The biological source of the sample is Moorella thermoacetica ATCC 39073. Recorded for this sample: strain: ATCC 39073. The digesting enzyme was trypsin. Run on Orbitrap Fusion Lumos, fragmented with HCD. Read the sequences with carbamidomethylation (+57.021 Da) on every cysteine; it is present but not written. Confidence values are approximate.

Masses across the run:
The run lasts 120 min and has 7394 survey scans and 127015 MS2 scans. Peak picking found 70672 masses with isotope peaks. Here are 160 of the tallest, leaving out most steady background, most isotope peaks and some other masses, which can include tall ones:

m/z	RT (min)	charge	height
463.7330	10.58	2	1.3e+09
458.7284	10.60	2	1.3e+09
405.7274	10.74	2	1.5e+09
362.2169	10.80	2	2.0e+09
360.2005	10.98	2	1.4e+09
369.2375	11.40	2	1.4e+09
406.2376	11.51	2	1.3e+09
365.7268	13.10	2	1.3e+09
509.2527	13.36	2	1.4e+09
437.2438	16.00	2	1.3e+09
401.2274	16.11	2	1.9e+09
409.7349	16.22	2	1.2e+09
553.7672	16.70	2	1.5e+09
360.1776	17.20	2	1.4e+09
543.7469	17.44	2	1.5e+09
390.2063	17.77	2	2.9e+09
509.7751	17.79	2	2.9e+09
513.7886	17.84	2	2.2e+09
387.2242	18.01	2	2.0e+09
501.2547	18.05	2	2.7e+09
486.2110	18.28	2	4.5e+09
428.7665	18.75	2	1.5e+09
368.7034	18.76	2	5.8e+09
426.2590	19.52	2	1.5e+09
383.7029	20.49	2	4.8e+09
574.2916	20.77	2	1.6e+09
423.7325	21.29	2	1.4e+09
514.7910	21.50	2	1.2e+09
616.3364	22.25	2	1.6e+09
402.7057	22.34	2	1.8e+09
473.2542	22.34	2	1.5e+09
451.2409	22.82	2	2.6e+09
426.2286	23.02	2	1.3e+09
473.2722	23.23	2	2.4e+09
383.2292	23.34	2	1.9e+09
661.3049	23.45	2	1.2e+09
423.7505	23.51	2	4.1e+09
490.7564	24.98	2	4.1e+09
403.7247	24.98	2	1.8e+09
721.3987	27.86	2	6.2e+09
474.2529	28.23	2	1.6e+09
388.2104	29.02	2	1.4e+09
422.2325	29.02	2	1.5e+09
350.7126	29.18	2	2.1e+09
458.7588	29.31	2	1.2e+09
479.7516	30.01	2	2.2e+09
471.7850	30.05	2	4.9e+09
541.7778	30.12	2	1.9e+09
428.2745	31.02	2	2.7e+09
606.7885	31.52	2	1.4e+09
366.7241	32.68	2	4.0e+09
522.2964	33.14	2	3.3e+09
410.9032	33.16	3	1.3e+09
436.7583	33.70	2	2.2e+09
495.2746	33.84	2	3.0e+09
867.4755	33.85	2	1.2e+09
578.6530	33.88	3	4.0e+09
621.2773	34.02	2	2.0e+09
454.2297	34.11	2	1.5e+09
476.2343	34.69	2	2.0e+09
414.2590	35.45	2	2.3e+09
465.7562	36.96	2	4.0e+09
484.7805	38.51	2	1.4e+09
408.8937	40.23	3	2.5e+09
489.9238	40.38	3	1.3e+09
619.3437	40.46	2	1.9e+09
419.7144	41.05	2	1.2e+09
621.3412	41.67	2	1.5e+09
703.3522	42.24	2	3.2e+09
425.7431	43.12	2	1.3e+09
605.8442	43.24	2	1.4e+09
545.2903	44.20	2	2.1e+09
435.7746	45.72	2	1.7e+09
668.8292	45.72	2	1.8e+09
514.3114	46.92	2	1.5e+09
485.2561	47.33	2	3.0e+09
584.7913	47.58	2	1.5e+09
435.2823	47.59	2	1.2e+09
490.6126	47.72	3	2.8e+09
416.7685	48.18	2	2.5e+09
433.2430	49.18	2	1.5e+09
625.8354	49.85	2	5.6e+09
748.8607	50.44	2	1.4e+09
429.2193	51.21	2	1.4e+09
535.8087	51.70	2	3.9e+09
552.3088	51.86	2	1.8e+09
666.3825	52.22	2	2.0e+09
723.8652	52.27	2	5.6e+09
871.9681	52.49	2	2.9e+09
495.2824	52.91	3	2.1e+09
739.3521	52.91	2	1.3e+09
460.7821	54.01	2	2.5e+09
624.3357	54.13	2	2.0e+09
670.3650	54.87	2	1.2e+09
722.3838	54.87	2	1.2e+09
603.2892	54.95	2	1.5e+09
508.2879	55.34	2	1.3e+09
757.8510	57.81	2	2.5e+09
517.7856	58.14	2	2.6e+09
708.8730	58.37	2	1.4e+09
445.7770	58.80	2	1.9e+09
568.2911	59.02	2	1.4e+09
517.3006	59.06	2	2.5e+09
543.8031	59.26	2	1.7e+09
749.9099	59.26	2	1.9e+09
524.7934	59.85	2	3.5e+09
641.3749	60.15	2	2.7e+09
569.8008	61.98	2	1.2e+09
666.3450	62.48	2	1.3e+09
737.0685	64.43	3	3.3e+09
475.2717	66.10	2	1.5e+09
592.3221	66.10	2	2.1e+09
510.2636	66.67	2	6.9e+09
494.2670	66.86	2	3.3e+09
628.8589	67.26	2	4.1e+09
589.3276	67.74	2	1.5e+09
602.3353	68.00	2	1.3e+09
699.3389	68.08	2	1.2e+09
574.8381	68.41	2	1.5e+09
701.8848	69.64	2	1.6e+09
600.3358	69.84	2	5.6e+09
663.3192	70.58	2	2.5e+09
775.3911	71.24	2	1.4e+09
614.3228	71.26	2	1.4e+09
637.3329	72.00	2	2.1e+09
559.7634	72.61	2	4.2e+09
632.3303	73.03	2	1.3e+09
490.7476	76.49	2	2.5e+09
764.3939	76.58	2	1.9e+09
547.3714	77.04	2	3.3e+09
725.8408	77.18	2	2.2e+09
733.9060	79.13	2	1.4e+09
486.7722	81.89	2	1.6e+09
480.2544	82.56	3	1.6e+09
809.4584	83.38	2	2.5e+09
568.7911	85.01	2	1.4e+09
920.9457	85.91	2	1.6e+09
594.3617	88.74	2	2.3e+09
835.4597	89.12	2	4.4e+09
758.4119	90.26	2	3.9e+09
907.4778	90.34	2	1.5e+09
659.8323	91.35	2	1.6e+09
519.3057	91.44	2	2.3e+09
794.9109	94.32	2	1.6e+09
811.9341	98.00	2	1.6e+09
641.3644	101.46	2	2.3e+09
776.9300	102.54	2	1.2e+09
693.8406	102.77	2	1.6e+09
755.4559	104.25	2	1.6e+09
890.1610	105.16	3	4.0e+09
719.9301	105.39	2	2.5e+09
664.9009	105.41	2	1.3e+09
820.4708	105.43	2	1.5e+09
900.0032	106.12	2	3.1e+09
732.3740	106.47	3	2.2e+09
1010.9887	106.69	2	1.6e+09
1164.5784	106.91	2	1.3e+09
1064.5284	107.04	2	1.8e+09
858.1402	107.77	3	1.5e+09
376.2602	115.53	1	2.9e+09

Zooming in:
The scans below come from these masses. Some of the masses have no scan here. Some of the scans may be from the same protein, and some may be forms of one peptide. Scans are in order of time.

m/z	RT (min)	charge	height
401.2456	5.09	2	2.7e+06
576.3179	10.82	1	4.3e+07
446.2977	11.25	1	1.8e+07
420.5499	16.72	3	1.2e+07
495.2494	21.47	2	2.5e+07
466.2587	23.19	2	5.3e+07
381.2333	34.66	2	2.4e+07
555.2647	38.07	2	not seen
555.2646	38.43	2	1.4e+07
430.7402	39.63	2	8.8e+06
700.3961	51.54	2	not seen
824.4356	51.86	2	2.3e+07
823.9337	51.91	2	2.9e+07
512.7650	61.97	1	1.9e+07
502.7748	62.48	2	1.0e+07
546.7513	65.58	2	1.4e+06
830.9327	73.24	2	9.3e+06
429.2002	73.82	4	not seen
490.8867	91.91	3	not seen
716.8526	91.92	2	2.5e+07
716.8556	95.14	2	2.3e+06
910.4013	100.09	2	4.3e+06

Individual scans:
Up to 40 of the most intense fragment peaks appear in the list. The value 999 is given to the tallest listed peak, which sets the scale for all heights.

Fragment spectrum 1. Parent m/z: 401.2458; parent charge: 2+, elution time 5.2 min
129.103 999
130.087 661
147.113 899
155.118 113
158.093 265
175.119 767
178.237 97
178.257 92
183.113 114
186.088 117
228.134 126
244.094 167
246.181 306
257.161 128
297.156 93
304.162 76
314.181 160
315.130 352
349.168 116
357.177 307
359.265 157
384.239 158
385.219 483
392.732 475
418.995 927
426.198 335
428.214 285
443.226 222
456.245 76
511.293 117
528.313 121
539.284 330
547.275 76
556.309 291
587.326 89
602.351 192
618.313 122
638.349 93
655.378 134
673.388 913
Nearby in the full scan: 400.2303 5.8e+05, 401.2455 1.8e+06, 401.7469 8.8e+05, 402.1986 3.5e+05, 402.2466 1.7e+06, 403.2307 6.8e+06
Matched peaks: 147.113 y(1), 246.181 y(2), 359.265 y(3), 602.351 y(5), 673.388 y(6), 314.181 b(3), 443.226 b(4), 556.309 b(5), 655.378 b(6), 129.103 y(1)-H2O, 130.087 y(1)-NH3, 183.113 b(2)-NH3, 297.156 b(3)-NH3, 426.198 b(4)-NH3, 539.284 b(5)-NH3, 638.349 b(6)-NH3, 528.313 a(5), 392.732 prec-NH3^2, 158.093 int(AN-CO), 186.088 int(AN), 244.094 int(NE), 315.130 int(ANE), 357.177 int(NEL), 428.214 int(ANEL), 456.245 int(NELV)
Possible sequences:
* KANELVK - firm, 99%
Source protein: GatB/Yqey (Moth_1214, Q2RJ61)

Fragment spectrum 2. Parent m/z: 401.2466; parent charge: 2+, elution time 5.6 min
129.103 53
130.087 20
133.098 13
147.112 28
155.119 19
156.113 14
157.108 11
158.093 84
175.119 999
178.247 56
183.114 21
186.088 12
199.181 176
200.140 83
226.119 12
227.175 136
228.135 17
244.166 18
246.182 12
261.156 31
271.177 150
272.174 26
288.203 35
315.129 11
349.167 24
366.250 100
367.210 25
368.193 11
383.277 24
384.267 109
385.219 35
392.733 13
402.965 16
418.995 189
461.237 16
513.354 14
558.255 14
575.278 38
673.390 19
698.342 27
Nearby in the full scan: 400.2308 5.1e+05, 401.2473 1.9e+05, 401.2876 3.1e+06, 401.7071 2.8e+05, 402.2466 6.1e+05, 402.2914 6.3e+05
The same precursor as scan 1 and at about the same time. Shared peaks include that scan's y(1), y(2) and y(6).
Matched peaks: 147.112 y(1), 246.182 y(2), 673.390 y(6), 200.140 b(2), 129.103 y(1)-H2O, 130.087 y(1)-NH3, 183.114 b(2)-NH3, 392.733 prec-NH3^2
Possible sequences:
* KANELVK - good, 90%
Source protein: GatB/Yqey (Moth_1214, Q2RJ61)

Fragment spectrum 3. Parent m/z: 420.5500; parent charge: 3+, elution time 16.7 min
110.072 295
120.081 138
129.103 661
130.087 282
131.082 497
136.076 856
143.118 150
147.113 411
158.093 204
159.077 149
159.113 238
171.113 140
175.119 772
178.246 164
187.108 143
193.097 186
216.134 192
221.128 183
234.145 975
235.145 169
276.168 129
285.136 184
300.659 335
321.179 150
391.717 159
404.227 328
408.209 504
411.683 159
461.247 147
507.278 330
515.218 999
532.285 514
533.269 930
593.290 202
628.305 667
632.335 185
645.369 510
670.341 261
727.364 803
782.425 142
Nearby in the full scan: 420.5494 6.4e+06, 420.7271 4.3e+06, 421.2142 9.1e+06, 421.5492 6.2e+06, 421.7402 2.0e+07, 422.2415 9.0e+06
Matched peaks: 175.119 y(1), 276.168 y(2), 404.227 y(3), 533.269 y(4), 632.335 y(5), 515.218 b(5), 628.305 b(6), 727.364 b(7), 158.093 y(1)-NH3, 593.290 y(10)-NH3^2
Possible sequences:
* GGREDLVEQTR - firm, 99%
Source protein: GatB/Yqey (Moth_1214, Q2RJ61)
Further peaks fit a co-eluting peptide: LGYVSSSK/2 at m/z 420.73, with 147.113 y(1), 171.113 b(2), 234.145 y(2), 321.179 y(3), 408.209 y(4), 507.278 y(5), 670.341 y(6)

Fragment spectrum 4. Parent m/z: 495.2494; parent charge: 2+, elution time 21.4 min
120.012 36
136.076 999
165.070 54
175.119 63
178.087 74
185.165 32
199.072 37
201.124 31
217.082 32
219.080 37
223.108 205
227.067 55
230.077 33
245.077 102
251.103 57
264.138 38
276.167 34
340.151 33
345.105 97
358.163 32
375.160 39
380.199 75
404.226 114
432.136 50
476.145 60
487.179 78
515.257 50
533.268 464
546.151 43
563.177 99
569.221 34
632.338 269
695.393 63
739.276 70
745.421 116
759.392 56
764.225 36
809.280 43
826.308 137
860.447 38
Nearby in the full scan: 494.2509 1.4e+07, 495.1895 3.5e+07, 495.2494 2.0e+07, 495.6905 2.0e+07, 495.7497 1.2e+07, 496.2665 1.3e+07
Relative to scan 3, the neutral mass is about 270.14 Da lighter. The peaks in common include that scan's y(1), y(2), y(3), y(4) and y(5). Shifted by that mass: scan 3's b(5) to 245.077 (b(2) here), b(6) to 358.163 (b(3) here).
Matched peaks: 175.119 y(1), 276.167 y(2), 404.226 y(3), 533.268 y(4), 632.338 y(5), 745.421 y(6), 860.447 y(7), 245.077 b(2), 358.163 b(3), 515.257 y(4)-H2O, 227.067 b(2)-H2O, 340.151 b(3)-H2O, 217.082 a(2)
Possible sequences:
* EDLVEQTR - firm, 99%
Source protein: GatB/Yqey (Moth_1214, Q2RJ61)

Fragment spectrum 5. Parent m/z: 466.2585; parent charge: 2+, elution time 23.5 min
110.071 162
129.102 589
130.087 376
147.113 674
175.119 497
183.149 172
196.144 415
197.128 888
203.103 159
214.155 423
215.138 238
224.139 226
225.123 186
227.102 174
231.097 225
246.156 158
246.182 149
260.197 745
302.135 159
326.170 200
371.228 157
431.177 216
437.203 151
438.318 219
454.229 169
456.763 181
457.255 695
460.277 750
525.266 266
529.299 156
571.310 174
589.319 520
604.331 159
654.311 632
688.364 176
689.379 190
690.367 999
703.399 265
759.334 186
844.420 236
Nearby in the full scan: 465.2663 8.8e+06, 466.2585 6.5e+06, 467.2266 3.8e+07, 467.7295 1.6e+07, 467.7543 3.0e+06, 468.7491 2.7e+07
Matched peaks: 147.113 y(1), 260.197 y(2), 460.277 y(4), 589.319 y(5), 690.367 y(6), 129.102 y(1)-H2O, 130.087 y(1)-NH3, 371.228 y(3)-H2O, 571.310 y(5)-H2O, 224.139 b(2)-H2O, 225.123 b(2)-NH3, 326.170 b(3)-NH3, 454.229 b(4)-H2O, 525.266 b(5)-H2O, 654.311 b(6)-H2O, 214.155 a(2), 457.255 prec-H2O^2, 197.128 int(LT-H2O), 203.103 int(TE-CO), 215.138 int(LT), 231.097 int(TE), 302.135 int(TEA), 431.177 int(TEAE)
Possible sequences:
* QLTEAELK - firm, 99%
Source protein: GatB/Yqey (Moth_1214, Q2RJ61)

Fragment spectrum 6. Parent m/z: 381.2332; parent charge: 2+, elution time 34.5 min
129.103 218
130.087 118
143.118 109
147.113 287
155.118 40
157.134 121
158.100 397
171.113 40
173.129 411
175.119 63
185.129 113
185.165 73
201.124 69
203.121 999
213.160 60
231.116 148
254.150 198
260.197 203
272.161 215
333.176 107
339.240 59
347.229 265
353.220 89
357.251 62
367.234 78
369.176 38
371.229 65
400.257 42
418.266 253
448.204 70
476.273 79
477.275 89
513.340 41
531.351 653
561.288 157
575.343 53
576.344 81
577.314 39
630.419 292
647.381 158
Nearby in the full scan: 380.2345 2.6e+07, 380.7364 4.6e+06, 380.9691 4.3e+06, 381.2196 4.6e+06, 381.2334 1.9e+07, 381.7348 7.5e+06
Matched peaks: 147.113 y(1), 260.197 y(2), 347.229 y(3), 418.266 y(4), 531.351 y(5), 630.419 y(6), 231.116 b(2), 129.103 y(1)-H2O, 130.087 y(1)-NH3, 400.257 y(4)-H2O, 201.124 y(4)-NH3^2, 513.340 y(5)-H2O, 203.121 a(2), 157.134 int(LA-CO), 185.129 int(LA), 185.165 int(VL-CO), 213.160 int(VL), 254.150 int(LAS-H2O), 272.161 int(LAS), 371.229 int(VLAS)
Possible sequences:
* MVLASIK - firm, 99%
Source protein: GatB/Yqey (Moth_1214, Q2RJ61)

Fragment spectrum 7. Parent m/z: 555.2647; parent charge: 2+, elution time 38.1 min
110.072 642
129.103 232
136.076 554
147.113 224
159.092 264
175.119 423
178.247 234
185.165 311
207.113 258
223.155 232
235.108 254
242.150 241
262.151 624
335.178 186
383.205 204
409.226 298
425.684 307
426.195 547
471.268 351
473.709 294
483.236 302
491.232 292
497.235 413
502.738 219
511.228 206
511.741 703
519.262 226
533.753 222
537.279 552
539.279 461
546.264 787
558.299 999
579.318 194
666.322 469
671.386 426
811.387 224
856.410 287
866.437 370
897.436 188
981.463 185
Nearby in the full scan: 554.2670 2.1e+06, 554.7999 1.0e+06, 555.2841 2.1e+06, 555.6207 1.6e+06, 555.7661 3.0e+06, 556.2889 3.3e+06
Matched peaks: 175.119 y(1), 262.151 y(2), 537.279 y(4), 666.322 y(5), 866.437 y(7), 981.463 y(8), 491.232 y(8)^2, 426.195 b(4)-H2O, 546.264 prec-H2O^2
Possible sequences:
* QDSLEQFSR - firm, 99%
Source protein: GatB/Yqey (Moth_1214, Q2RJ61)

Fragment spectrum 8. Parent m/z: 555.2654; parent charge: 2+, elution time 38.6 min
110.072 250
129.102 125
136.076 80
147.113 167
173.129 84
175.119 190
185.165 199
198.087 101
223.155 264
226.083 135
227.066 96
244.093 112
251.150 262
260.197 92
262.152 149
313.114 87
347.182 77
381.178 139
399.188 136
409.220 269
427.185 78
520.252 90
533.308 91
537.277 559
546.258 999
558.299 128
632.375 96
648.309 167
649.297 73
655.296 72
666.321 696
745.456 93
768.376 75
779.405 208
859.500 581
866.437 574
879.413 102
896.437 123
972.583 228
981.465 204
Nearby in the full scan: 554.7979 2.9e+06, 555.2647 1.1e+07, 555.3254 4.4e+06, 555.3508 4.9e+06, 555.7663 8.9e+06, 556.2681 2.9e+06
The same precursor as scan 7 and at about the same time. The peaks in common include scan 7's y(1), y(2), y(4), y(5), y(7) and y(8).
Matched peaks: 175.119 y(1), 262.152 y(2), 409.220 y(3), 537.277 y(4), 666.321 y(5), 779.405 y(6), 866.437 y(7), 981.465 y(8), 244.093 b(2), 520.252 y(4)-NH3, 648.309 y(5)-H2O, 649.297 y(5)-NH3, 226.083 b(2)-H2O, 227.066 b(2)-NH3, 313.114 b(3)-H2O, 427.185 b(4)-NH3, 546.258 prec-H2O^2
Possible sequences:
* QDSLEQFSR - firm, 99%
Source protein: GatB/Yqey (Moth_1214, Q2RJ61)
Further peaks fit a co-eluting peptide: HLNLVASISR/2 at m/z 555.33, with 251.150 b(2), 533.308 y(5), 632.375 y(6), 745.456 y(7), 859.500 y(8), 972.583 y(9)

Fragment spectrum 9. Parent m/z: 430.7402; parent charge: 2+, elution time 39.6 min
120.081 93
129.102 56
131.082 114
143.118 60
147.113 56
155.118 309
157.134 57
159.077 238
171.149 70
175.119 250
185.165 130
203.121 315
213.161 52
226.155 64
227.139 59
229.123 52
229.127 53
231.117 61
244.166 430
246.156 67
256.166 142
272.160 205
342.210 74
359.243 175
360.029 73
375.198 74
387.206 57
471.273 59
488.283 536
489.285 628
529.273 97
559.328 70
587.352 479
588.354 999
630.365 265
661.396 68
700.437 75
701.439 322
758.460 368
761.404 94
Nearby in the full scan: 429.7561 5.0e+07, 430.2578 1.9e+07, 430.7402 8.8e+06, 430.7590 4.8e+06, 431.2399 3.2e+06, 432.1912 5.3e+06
Matched peaks: 147.113 y(1), 244.166 y(2), 559.328 y(5), 630.365 y(6), 761.404 y(7), 231.117 b(2), 129.102 y(1)-H2O, 226.155 y(2)-H2O, 227.139 y(2)-NH3, 203.121 a(2), 256.166 int(AAL), 387.206 int(MAAL)
Possible sequences:
* VMAALMPK - firm, 99%
Source protein: GatB/Yqey (Moth_1214, Q2RJ61)
Further peaks fit a co-eluting peptide: TGLVELAR/2 at m/z 429.76, with 159.077 b(2), 175.119 y(1), 246.156 y(2), 272.160 b(3), 359.243 y(3), 488.283 y(4), 587.352 y(5), 700.437 y(6)

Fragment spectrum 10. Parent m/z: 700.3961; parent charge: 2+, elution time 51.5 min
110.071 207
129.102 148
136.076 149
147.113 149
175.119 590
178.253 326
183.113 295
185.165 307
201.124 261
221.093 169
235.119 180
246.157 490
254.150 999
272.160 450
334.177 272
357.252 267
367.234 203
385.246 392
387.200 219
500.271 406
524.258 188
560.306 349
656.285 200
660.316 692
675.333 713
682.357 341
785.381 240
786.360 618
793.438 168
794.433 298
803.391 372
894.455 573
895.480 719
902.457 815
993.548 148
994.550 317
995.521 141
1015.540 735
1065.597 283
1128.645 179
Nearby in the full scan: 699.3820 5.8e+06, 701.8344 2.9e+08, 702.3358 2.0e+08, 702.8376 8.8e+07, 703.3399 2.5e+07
Matched peaks: no ion series assigned
Possible sequences: unknown

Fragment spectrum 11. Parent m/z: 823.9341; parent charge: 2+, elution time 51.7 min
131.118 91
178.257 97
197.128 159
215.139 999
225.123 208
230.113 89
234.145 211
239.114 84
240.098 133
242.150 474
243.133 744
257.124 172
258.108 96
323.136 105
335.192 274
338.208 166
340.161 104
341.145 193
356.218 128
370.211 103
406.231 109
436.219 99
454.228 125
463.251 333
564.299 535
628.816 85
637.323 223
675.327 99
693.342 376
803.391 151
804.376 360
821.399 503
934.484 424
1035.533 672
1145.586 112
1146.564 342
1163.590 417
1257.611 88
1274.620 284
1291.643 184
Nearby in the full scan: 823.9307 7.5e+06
Matched peaks: 234.145 y(2), 335.192 y(3), 406.231 y(4), 463.251 y(5), 564.299 y(6), 693.342 y(7), 821.399 y(8), 934.484 y(9), 1035.533 y(10), 1163.590 y(11), 1291.643 y(12), 243.133 b(2), 356.218 b(3), 675.327 y(7)-H2O, 803.391 y(8)-H2O, 804.376 y(8)-NH3, 1145.586 y(11)-H2O, 1146.564 y(11)-NH3, 1274.620 y(12)-NH3, 637.323 y(12)-H2O^2, 225.123 b(2)-H2O, 338.208 b(3)-H2O, 215.139 a(2), 230.113 int(QT), 240.098 int(QE-H2O), 242.150 int(IQ), 257.124 int(QQ), 258.108 int(QE), 370.211 int(IQQ)
Possible sequences:
* EIIQQTIQETGATSK - firm, 99%
Source protein: GatB/Yqey (Moth_1214, Q2RJ61)

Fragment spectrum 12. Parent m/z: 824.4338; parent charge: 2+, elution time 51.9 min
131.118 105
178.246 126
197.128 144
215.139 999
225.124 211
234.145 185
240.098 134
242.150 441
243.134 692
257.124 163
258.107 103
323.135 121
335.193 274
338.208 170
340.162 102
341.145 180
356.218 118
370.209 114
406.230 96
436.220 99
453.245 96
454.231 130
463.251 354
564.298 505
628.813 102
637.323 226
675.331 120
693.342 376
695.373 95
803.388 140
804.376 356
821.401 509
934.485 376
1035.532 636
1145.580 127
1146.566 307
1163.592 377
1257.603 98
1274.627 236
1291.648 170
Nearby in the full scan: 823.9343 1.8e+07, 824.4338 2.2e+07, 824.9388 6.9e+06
Matched peaks: 234.145 y(2), 335.193 y(3), 406.230 y(4), 463.251 y(5), 564.298 y(6), 693.342 y(7), 821.401 y(8), 934.485 y(9), 1035.532 y(10), 1163.592 y(11), 1291.648 y(12), 243.134 b(2), 356.218 b(3), 675.331 y(7)-H2O, 803.388 y(8)-H2O, 804.376 y(8)-NH3, 1145.580 y(11)-H2O, 1146.566 y(11)-NH3, 1274.627 y(12)-NH3, 637.323 y(12)-H2O^2, 225.124 b(2)-H2O, 338.208 b(3)-H2O, 695.373 b(6)-H2O, 215.139 a(2), 240.098 int(QE-H2O), 242.150 int(IQ), 257.124 int(QQ), 258.107 int(QE), 370.209 int(IQQ)
Possible sequences:
* EIIQQTIQETGATSK as its M+1 isotope - firm, 99%
Source protein: GatB/Yqey (Moth_1214, Q2RJ61)

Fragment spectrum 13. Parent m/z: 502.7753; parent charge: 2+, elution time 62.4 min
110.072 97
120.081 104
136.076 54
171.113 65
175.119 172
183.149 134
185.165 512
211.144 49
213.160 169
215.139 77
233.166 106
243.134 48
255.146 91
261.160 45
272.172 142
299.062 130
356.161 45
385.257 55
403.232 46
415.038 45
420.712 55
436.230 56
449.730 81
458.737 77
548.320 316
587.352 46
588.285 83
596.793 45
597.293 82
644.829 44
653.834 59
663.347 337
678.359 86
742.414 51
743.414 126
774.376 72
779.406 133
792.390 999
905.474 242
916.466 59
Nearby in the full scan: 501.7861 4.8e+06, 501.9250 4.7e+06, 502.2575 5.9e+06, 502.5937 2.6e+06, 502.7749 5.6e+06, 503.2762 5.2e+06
Matched peaks: 175.119 y(1), 272.172 y(2), 385.257 y(3), 548.320 y(4), 663.347 y(5), 792.390 y(6), 905.474 y(7), 213.160 b(2), 255.146 y(2)-NH3, 774.376 y(6)-H2O, 185.165 a(2), 183.149 int(LP-CO), 211.144 int(LP), 215.139 int(LE-CO), 243.134 int(LE), 136.076 Y immonium
Possible sequences:
* VLEDYLPR - firm, 99%
Source protein: GatB/Yqey (Moth_1214, Q2RJ61)
Further peaks fit a co-eluting peptide: TPIFEHTELFNR/3 at m/z 501.92, with 436.230 y(3), 678.359 y(5), 779.406 y(6), 916.466 y(7)

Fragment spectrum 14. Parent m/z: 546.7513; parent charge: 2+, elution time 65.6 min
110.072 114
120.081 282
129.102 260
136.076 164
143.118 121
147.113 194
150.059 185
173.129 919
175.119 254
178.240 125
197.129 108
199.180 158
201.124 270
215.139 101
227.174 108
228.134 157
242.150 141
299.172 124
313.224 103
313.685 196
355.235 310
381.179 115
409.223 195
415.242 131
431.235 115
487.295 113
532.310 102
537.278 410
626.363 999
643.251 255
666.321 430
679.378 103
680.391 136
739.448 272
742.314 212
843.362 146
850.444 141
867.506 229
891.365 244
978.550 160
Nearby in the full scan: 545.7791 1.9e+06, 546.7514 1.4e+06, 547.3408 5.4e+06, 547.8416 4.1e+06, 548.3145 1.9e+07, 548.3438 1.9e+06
Compared with scan 7, this peptide measures about 17.03 Da lighter. The peaks in common include that scan's y(1), y(4) and y(5).
Matched peaks: 175.119 y(1), 409.223 y(3), 537.278 y(4), 666.321 y(5), 120.081 F immonium
Possible sequences:
* (pyro)-QDSLEQFSR - firm, 99%
Source protein: GatB/Yqey (Moth_1214, Q2RJ61)

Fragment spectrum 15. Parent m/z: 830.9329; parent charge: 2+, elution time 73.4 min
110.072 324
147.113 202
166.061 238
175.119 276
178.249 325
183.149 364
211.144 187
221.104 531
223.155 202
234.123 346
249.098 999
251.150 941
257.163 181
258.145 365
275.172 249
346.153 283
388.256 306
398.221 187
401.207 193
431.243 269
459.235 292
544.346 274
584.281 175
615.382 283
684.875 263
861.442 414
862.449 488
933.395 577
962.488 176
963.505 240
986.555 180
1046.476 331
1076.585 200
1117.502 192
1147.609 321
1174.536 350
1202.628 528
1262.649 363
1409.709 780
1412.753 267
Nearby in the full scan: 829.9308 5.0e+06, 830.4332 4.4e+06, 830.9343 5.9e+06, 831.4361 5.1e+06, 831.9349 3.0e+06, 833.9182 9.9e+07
Matched peaks: 147.113 y(1), 275.172 y(2), 388.256 y(3), 544.346 y(5), 615.382 y(6), 986.555 y(9), 1202.628 y(11), 1412.753 y(13), 249.098 b(2), 346.153 b(3), 459.235 b(4), 933.395 b(8), 1046.476 b(9), 1174.536 b(11), 257.163 y(2)-H2O, 258.145 y(2)-NH3, 221.104 a(2), 431.243 a(4), 183.149 int(PL-CO), 211.144 int(PL), 110.072 H immonium
Possible sequences:
* (pyro)-QHPLSEEEIAGVIQK - firm, 99%
Source protein: GatB/Yqey (Moth_1214, Q2RJ61)

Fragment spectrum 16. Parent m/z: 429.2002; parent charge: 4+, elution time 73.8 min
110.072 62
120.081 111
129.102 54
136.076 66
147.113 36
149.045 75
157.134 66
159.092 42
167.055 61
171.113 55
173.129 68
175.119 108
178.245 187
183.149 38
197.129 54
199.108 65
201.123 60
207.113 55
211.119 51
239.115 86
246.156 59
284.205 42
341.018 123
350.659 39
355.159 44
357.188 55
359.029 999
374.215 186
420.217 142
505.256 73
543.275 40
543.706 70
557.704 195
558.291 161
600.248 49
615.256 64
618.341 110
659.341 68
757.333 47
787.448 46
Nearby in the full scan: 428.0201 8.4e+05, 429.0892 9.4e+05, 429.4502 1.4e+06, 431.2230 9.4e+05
Matched peaks: no ion series assigned
Possible sequences: not identified

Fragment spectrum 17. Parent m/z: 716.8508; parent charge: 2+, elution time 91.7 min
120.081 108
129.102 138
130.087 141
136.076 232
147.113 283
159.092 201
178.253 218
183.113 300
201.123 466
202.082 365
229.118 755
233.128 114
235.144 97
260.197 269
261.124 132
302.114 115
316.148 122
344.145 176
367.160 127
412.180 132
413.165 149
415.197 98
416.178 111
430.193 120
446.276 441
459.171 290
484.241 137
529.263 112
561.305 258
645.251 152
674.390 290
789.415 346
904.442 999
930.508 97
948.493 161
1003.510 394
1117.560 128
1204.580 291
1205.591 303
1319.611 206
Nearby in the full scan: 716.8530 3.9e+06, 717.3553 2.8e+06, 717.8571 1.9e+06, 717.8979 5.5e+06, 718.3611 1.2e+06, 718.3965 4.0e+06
Matched peaks: 147.113 y(1), 260.197 y(2), 446.276 y(3), 561.305 y(4), 674.390 y(5), 789.415 y(6), 904.442 y(7), 1003.510 y(8), 1117.560 y(9), 1204.580 y(10), 1319.611 y(11), 229.118 b(2), 316.148 b(3), 430.193 b(4), 529.263 b(5), 129.102 y(1)-H2O, 130.087 y(1)-NH3, 412.180 b(4)-H2O, 413.165 b(4)-NH3, 201.123 a(2), 202.082 int(SN), 302.114 int(DW), 344.145 int(DDL), 415.197 int(LDW), 416.178 int(DSNV), 459.171 int(DDLD), 159.092 W immonium, 1205.591 y(10) M+1
Possible sequences:
* LDSNVDDLDWLK - firm, 99%
Source protein: NADH-quinone oxidoreductase subunit K (nuoK, Q2RJU0)

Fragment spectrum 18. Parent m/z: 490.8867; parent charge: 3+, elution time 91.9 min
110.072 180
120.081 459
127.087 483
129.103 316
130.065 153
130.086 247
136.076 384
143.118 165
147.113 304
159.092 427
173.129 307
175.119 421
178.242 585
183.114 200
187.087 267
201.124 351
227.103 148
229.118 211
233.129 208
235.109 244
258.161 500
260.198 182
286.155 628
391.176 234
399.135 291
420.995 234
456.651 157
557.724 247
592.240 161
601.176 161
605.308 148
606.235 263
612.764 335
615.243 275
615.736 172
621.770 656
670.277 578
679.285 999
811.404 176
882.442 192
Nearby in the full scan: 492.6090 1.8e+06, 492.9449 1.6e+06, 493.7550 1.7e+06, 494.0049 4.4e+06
Matched peaks: 147.113 y(1), 260.198 y(2), 621.770 y(10)^2, 679.285 y(11)^2, 229.118 b(2), 129.103 y(1)-H2O, 130.086 y(1)-NH3, 612.764 y(10)-H2O^2, 670.277 y(11)-H2O^2, 201.124 a(2), 159.092 W immonium
Possible sequences:
* LDSNVDDLDWLK, carrying a calcium ion in place of two protons (+37.947 Da) at an undetermined site - tentative, 40%
Source protein: NADH-quinone oxidoreductase subunit K (nuoK, Q2RJU0), if the peptide is right

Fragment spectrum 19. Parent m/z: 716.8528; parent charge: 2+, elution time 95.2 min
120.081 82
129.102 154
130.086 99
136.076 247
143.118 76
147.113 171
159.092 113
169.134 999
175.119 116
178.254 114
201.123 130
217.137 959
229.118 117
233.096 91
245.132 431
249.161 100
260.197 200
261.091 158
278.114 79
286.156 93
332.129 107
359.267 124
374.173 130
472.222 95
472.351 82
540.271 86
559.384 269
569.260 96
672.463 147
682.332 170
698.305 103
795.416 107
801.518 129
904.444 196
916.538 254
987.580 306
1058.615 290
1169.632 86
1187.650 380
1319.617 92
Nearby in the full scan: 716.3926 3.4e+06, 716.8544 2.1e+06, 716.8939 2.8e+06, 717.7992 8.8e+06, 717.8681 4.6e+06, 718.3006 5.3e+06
The same precursor as scan 17, but 3 min later. Recurring here: that scan's b(2), y(1), y(2), y(7) and y(11).
Matched peaks: 147.113 y(1), 260.197 y(2), 904.444 y(7), 1319.617 y(11), 229.118 b(2), 129.102 y(1)-H2O, 130.086 y(1)-NH3, 201.123 a(2), 159.092 W immonium
Possible sequences:
* LDSNVDDLDWLK - good, 90%
Source protein: NADH-quinone oxidoreductase subunit K (nuoK, Q2RJU0)
Further peaks fit a co-eluting peptide: LMEAADEISLVLK/2 at m/z 716.39, with 245.132 b(2), 359.267 y(3), 374.173 b(3), 472.351 y(4), 559.384 y(5), 672.463 y(6), 916.538 y(8), 1058.615 y(10), 1187.650 y(11)

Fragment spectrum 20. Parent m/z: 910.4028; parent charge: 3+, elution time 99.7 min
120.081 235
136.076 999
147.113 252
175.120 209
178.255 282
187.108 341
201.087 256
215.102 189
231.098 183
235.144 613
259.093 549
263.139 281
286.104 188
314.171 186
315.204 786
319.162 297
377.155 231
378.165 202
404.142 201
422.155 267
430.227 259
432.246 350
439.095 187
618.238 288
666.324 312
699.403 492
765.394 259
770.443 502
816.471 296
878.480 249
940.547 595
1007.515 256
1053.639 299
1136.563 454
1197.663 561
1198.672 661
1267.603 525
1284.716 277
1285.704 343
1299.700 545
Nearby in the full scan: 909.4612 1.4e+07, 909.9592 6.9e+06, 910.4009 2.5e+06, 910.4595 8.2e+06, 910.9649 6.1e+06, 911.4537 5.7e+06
Matched peaks: no ion series assigned
Possible sequences: unassigned

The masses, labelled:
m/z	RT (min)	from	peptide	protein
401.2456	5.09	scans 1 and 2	KANELVK	GatB/Yqey (Q2RJ61)
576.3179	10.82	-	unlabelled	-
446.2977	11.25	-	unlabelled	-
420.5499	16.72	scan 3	GGREDLVEQTR	GatB/Yqey (Q2RJ61)
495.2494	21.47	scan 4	EDLVEQTR	GatB/Yqey (Q2RJ61)
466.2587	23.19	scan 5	QLTEAELK	GatB/Yqey (Q2RJ61)
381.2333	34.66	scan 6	MVLASIK	GatB/Yqey (Q2RJ61)
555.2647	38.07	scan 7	QDSLEQFSR	GatB/Yqey (Q2RJ61)
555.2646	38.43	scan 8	QDSLEQFSR	GatB/Yqey (Q2RJ61)
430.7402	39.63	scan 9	VMAALMPK	GatB/Yqey (Q2RJ61)
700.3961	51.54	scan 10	unlabelled	-
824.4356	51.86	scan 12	EIIQQTIQETGATSK as its M+1 isotope	GatB/Yqey (Q2RJ61)
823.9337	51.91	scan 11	EIIQQTIQETGATSK	GatB/Yqey (Q2RJ61)
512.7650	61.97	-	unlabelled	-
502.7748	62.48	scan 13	VLEDYLPR	GatB/Yqey (Q2RJ61)
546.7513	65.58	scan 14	(pyro)-QDSLEQFSR	GatB/Yqey (Q2RJ61)
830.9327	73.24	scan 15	(pyro)-QHPLSEEEIAGVIQK	GatB/Yqey (Q2RJ61)
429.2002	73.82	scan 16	unlabelled	-
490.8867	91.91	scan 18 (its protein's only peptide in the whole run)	LDSNVDDLDWLK, carrying a calcium ion in place of two protons (+37.947 Da) at an undetermined site (only a guess)	nuoK, if the peptide is right (rests on one peptide)
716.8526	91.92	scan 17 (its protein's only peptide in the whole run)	LDSNVDDLDWLK	nuoK (rests on one peptide)
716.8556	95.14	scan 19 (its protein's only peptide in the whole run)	LDSNVDDLDWLK	nuoK (rests on one peptide)
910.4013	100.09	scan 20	unlabelled	-

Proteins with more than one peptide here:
- Scans 1, 2, 3, 4, 5, 6, 7, 8, 9, 11, 12, 13, 14 and 15: 10 peptides of GatB/Yqey (Moth_1214, Q2RJ61). These scans cover residues 30-36, 43-57, 63-82, 87-117, 123-130 and 139-145 of its 150 residues.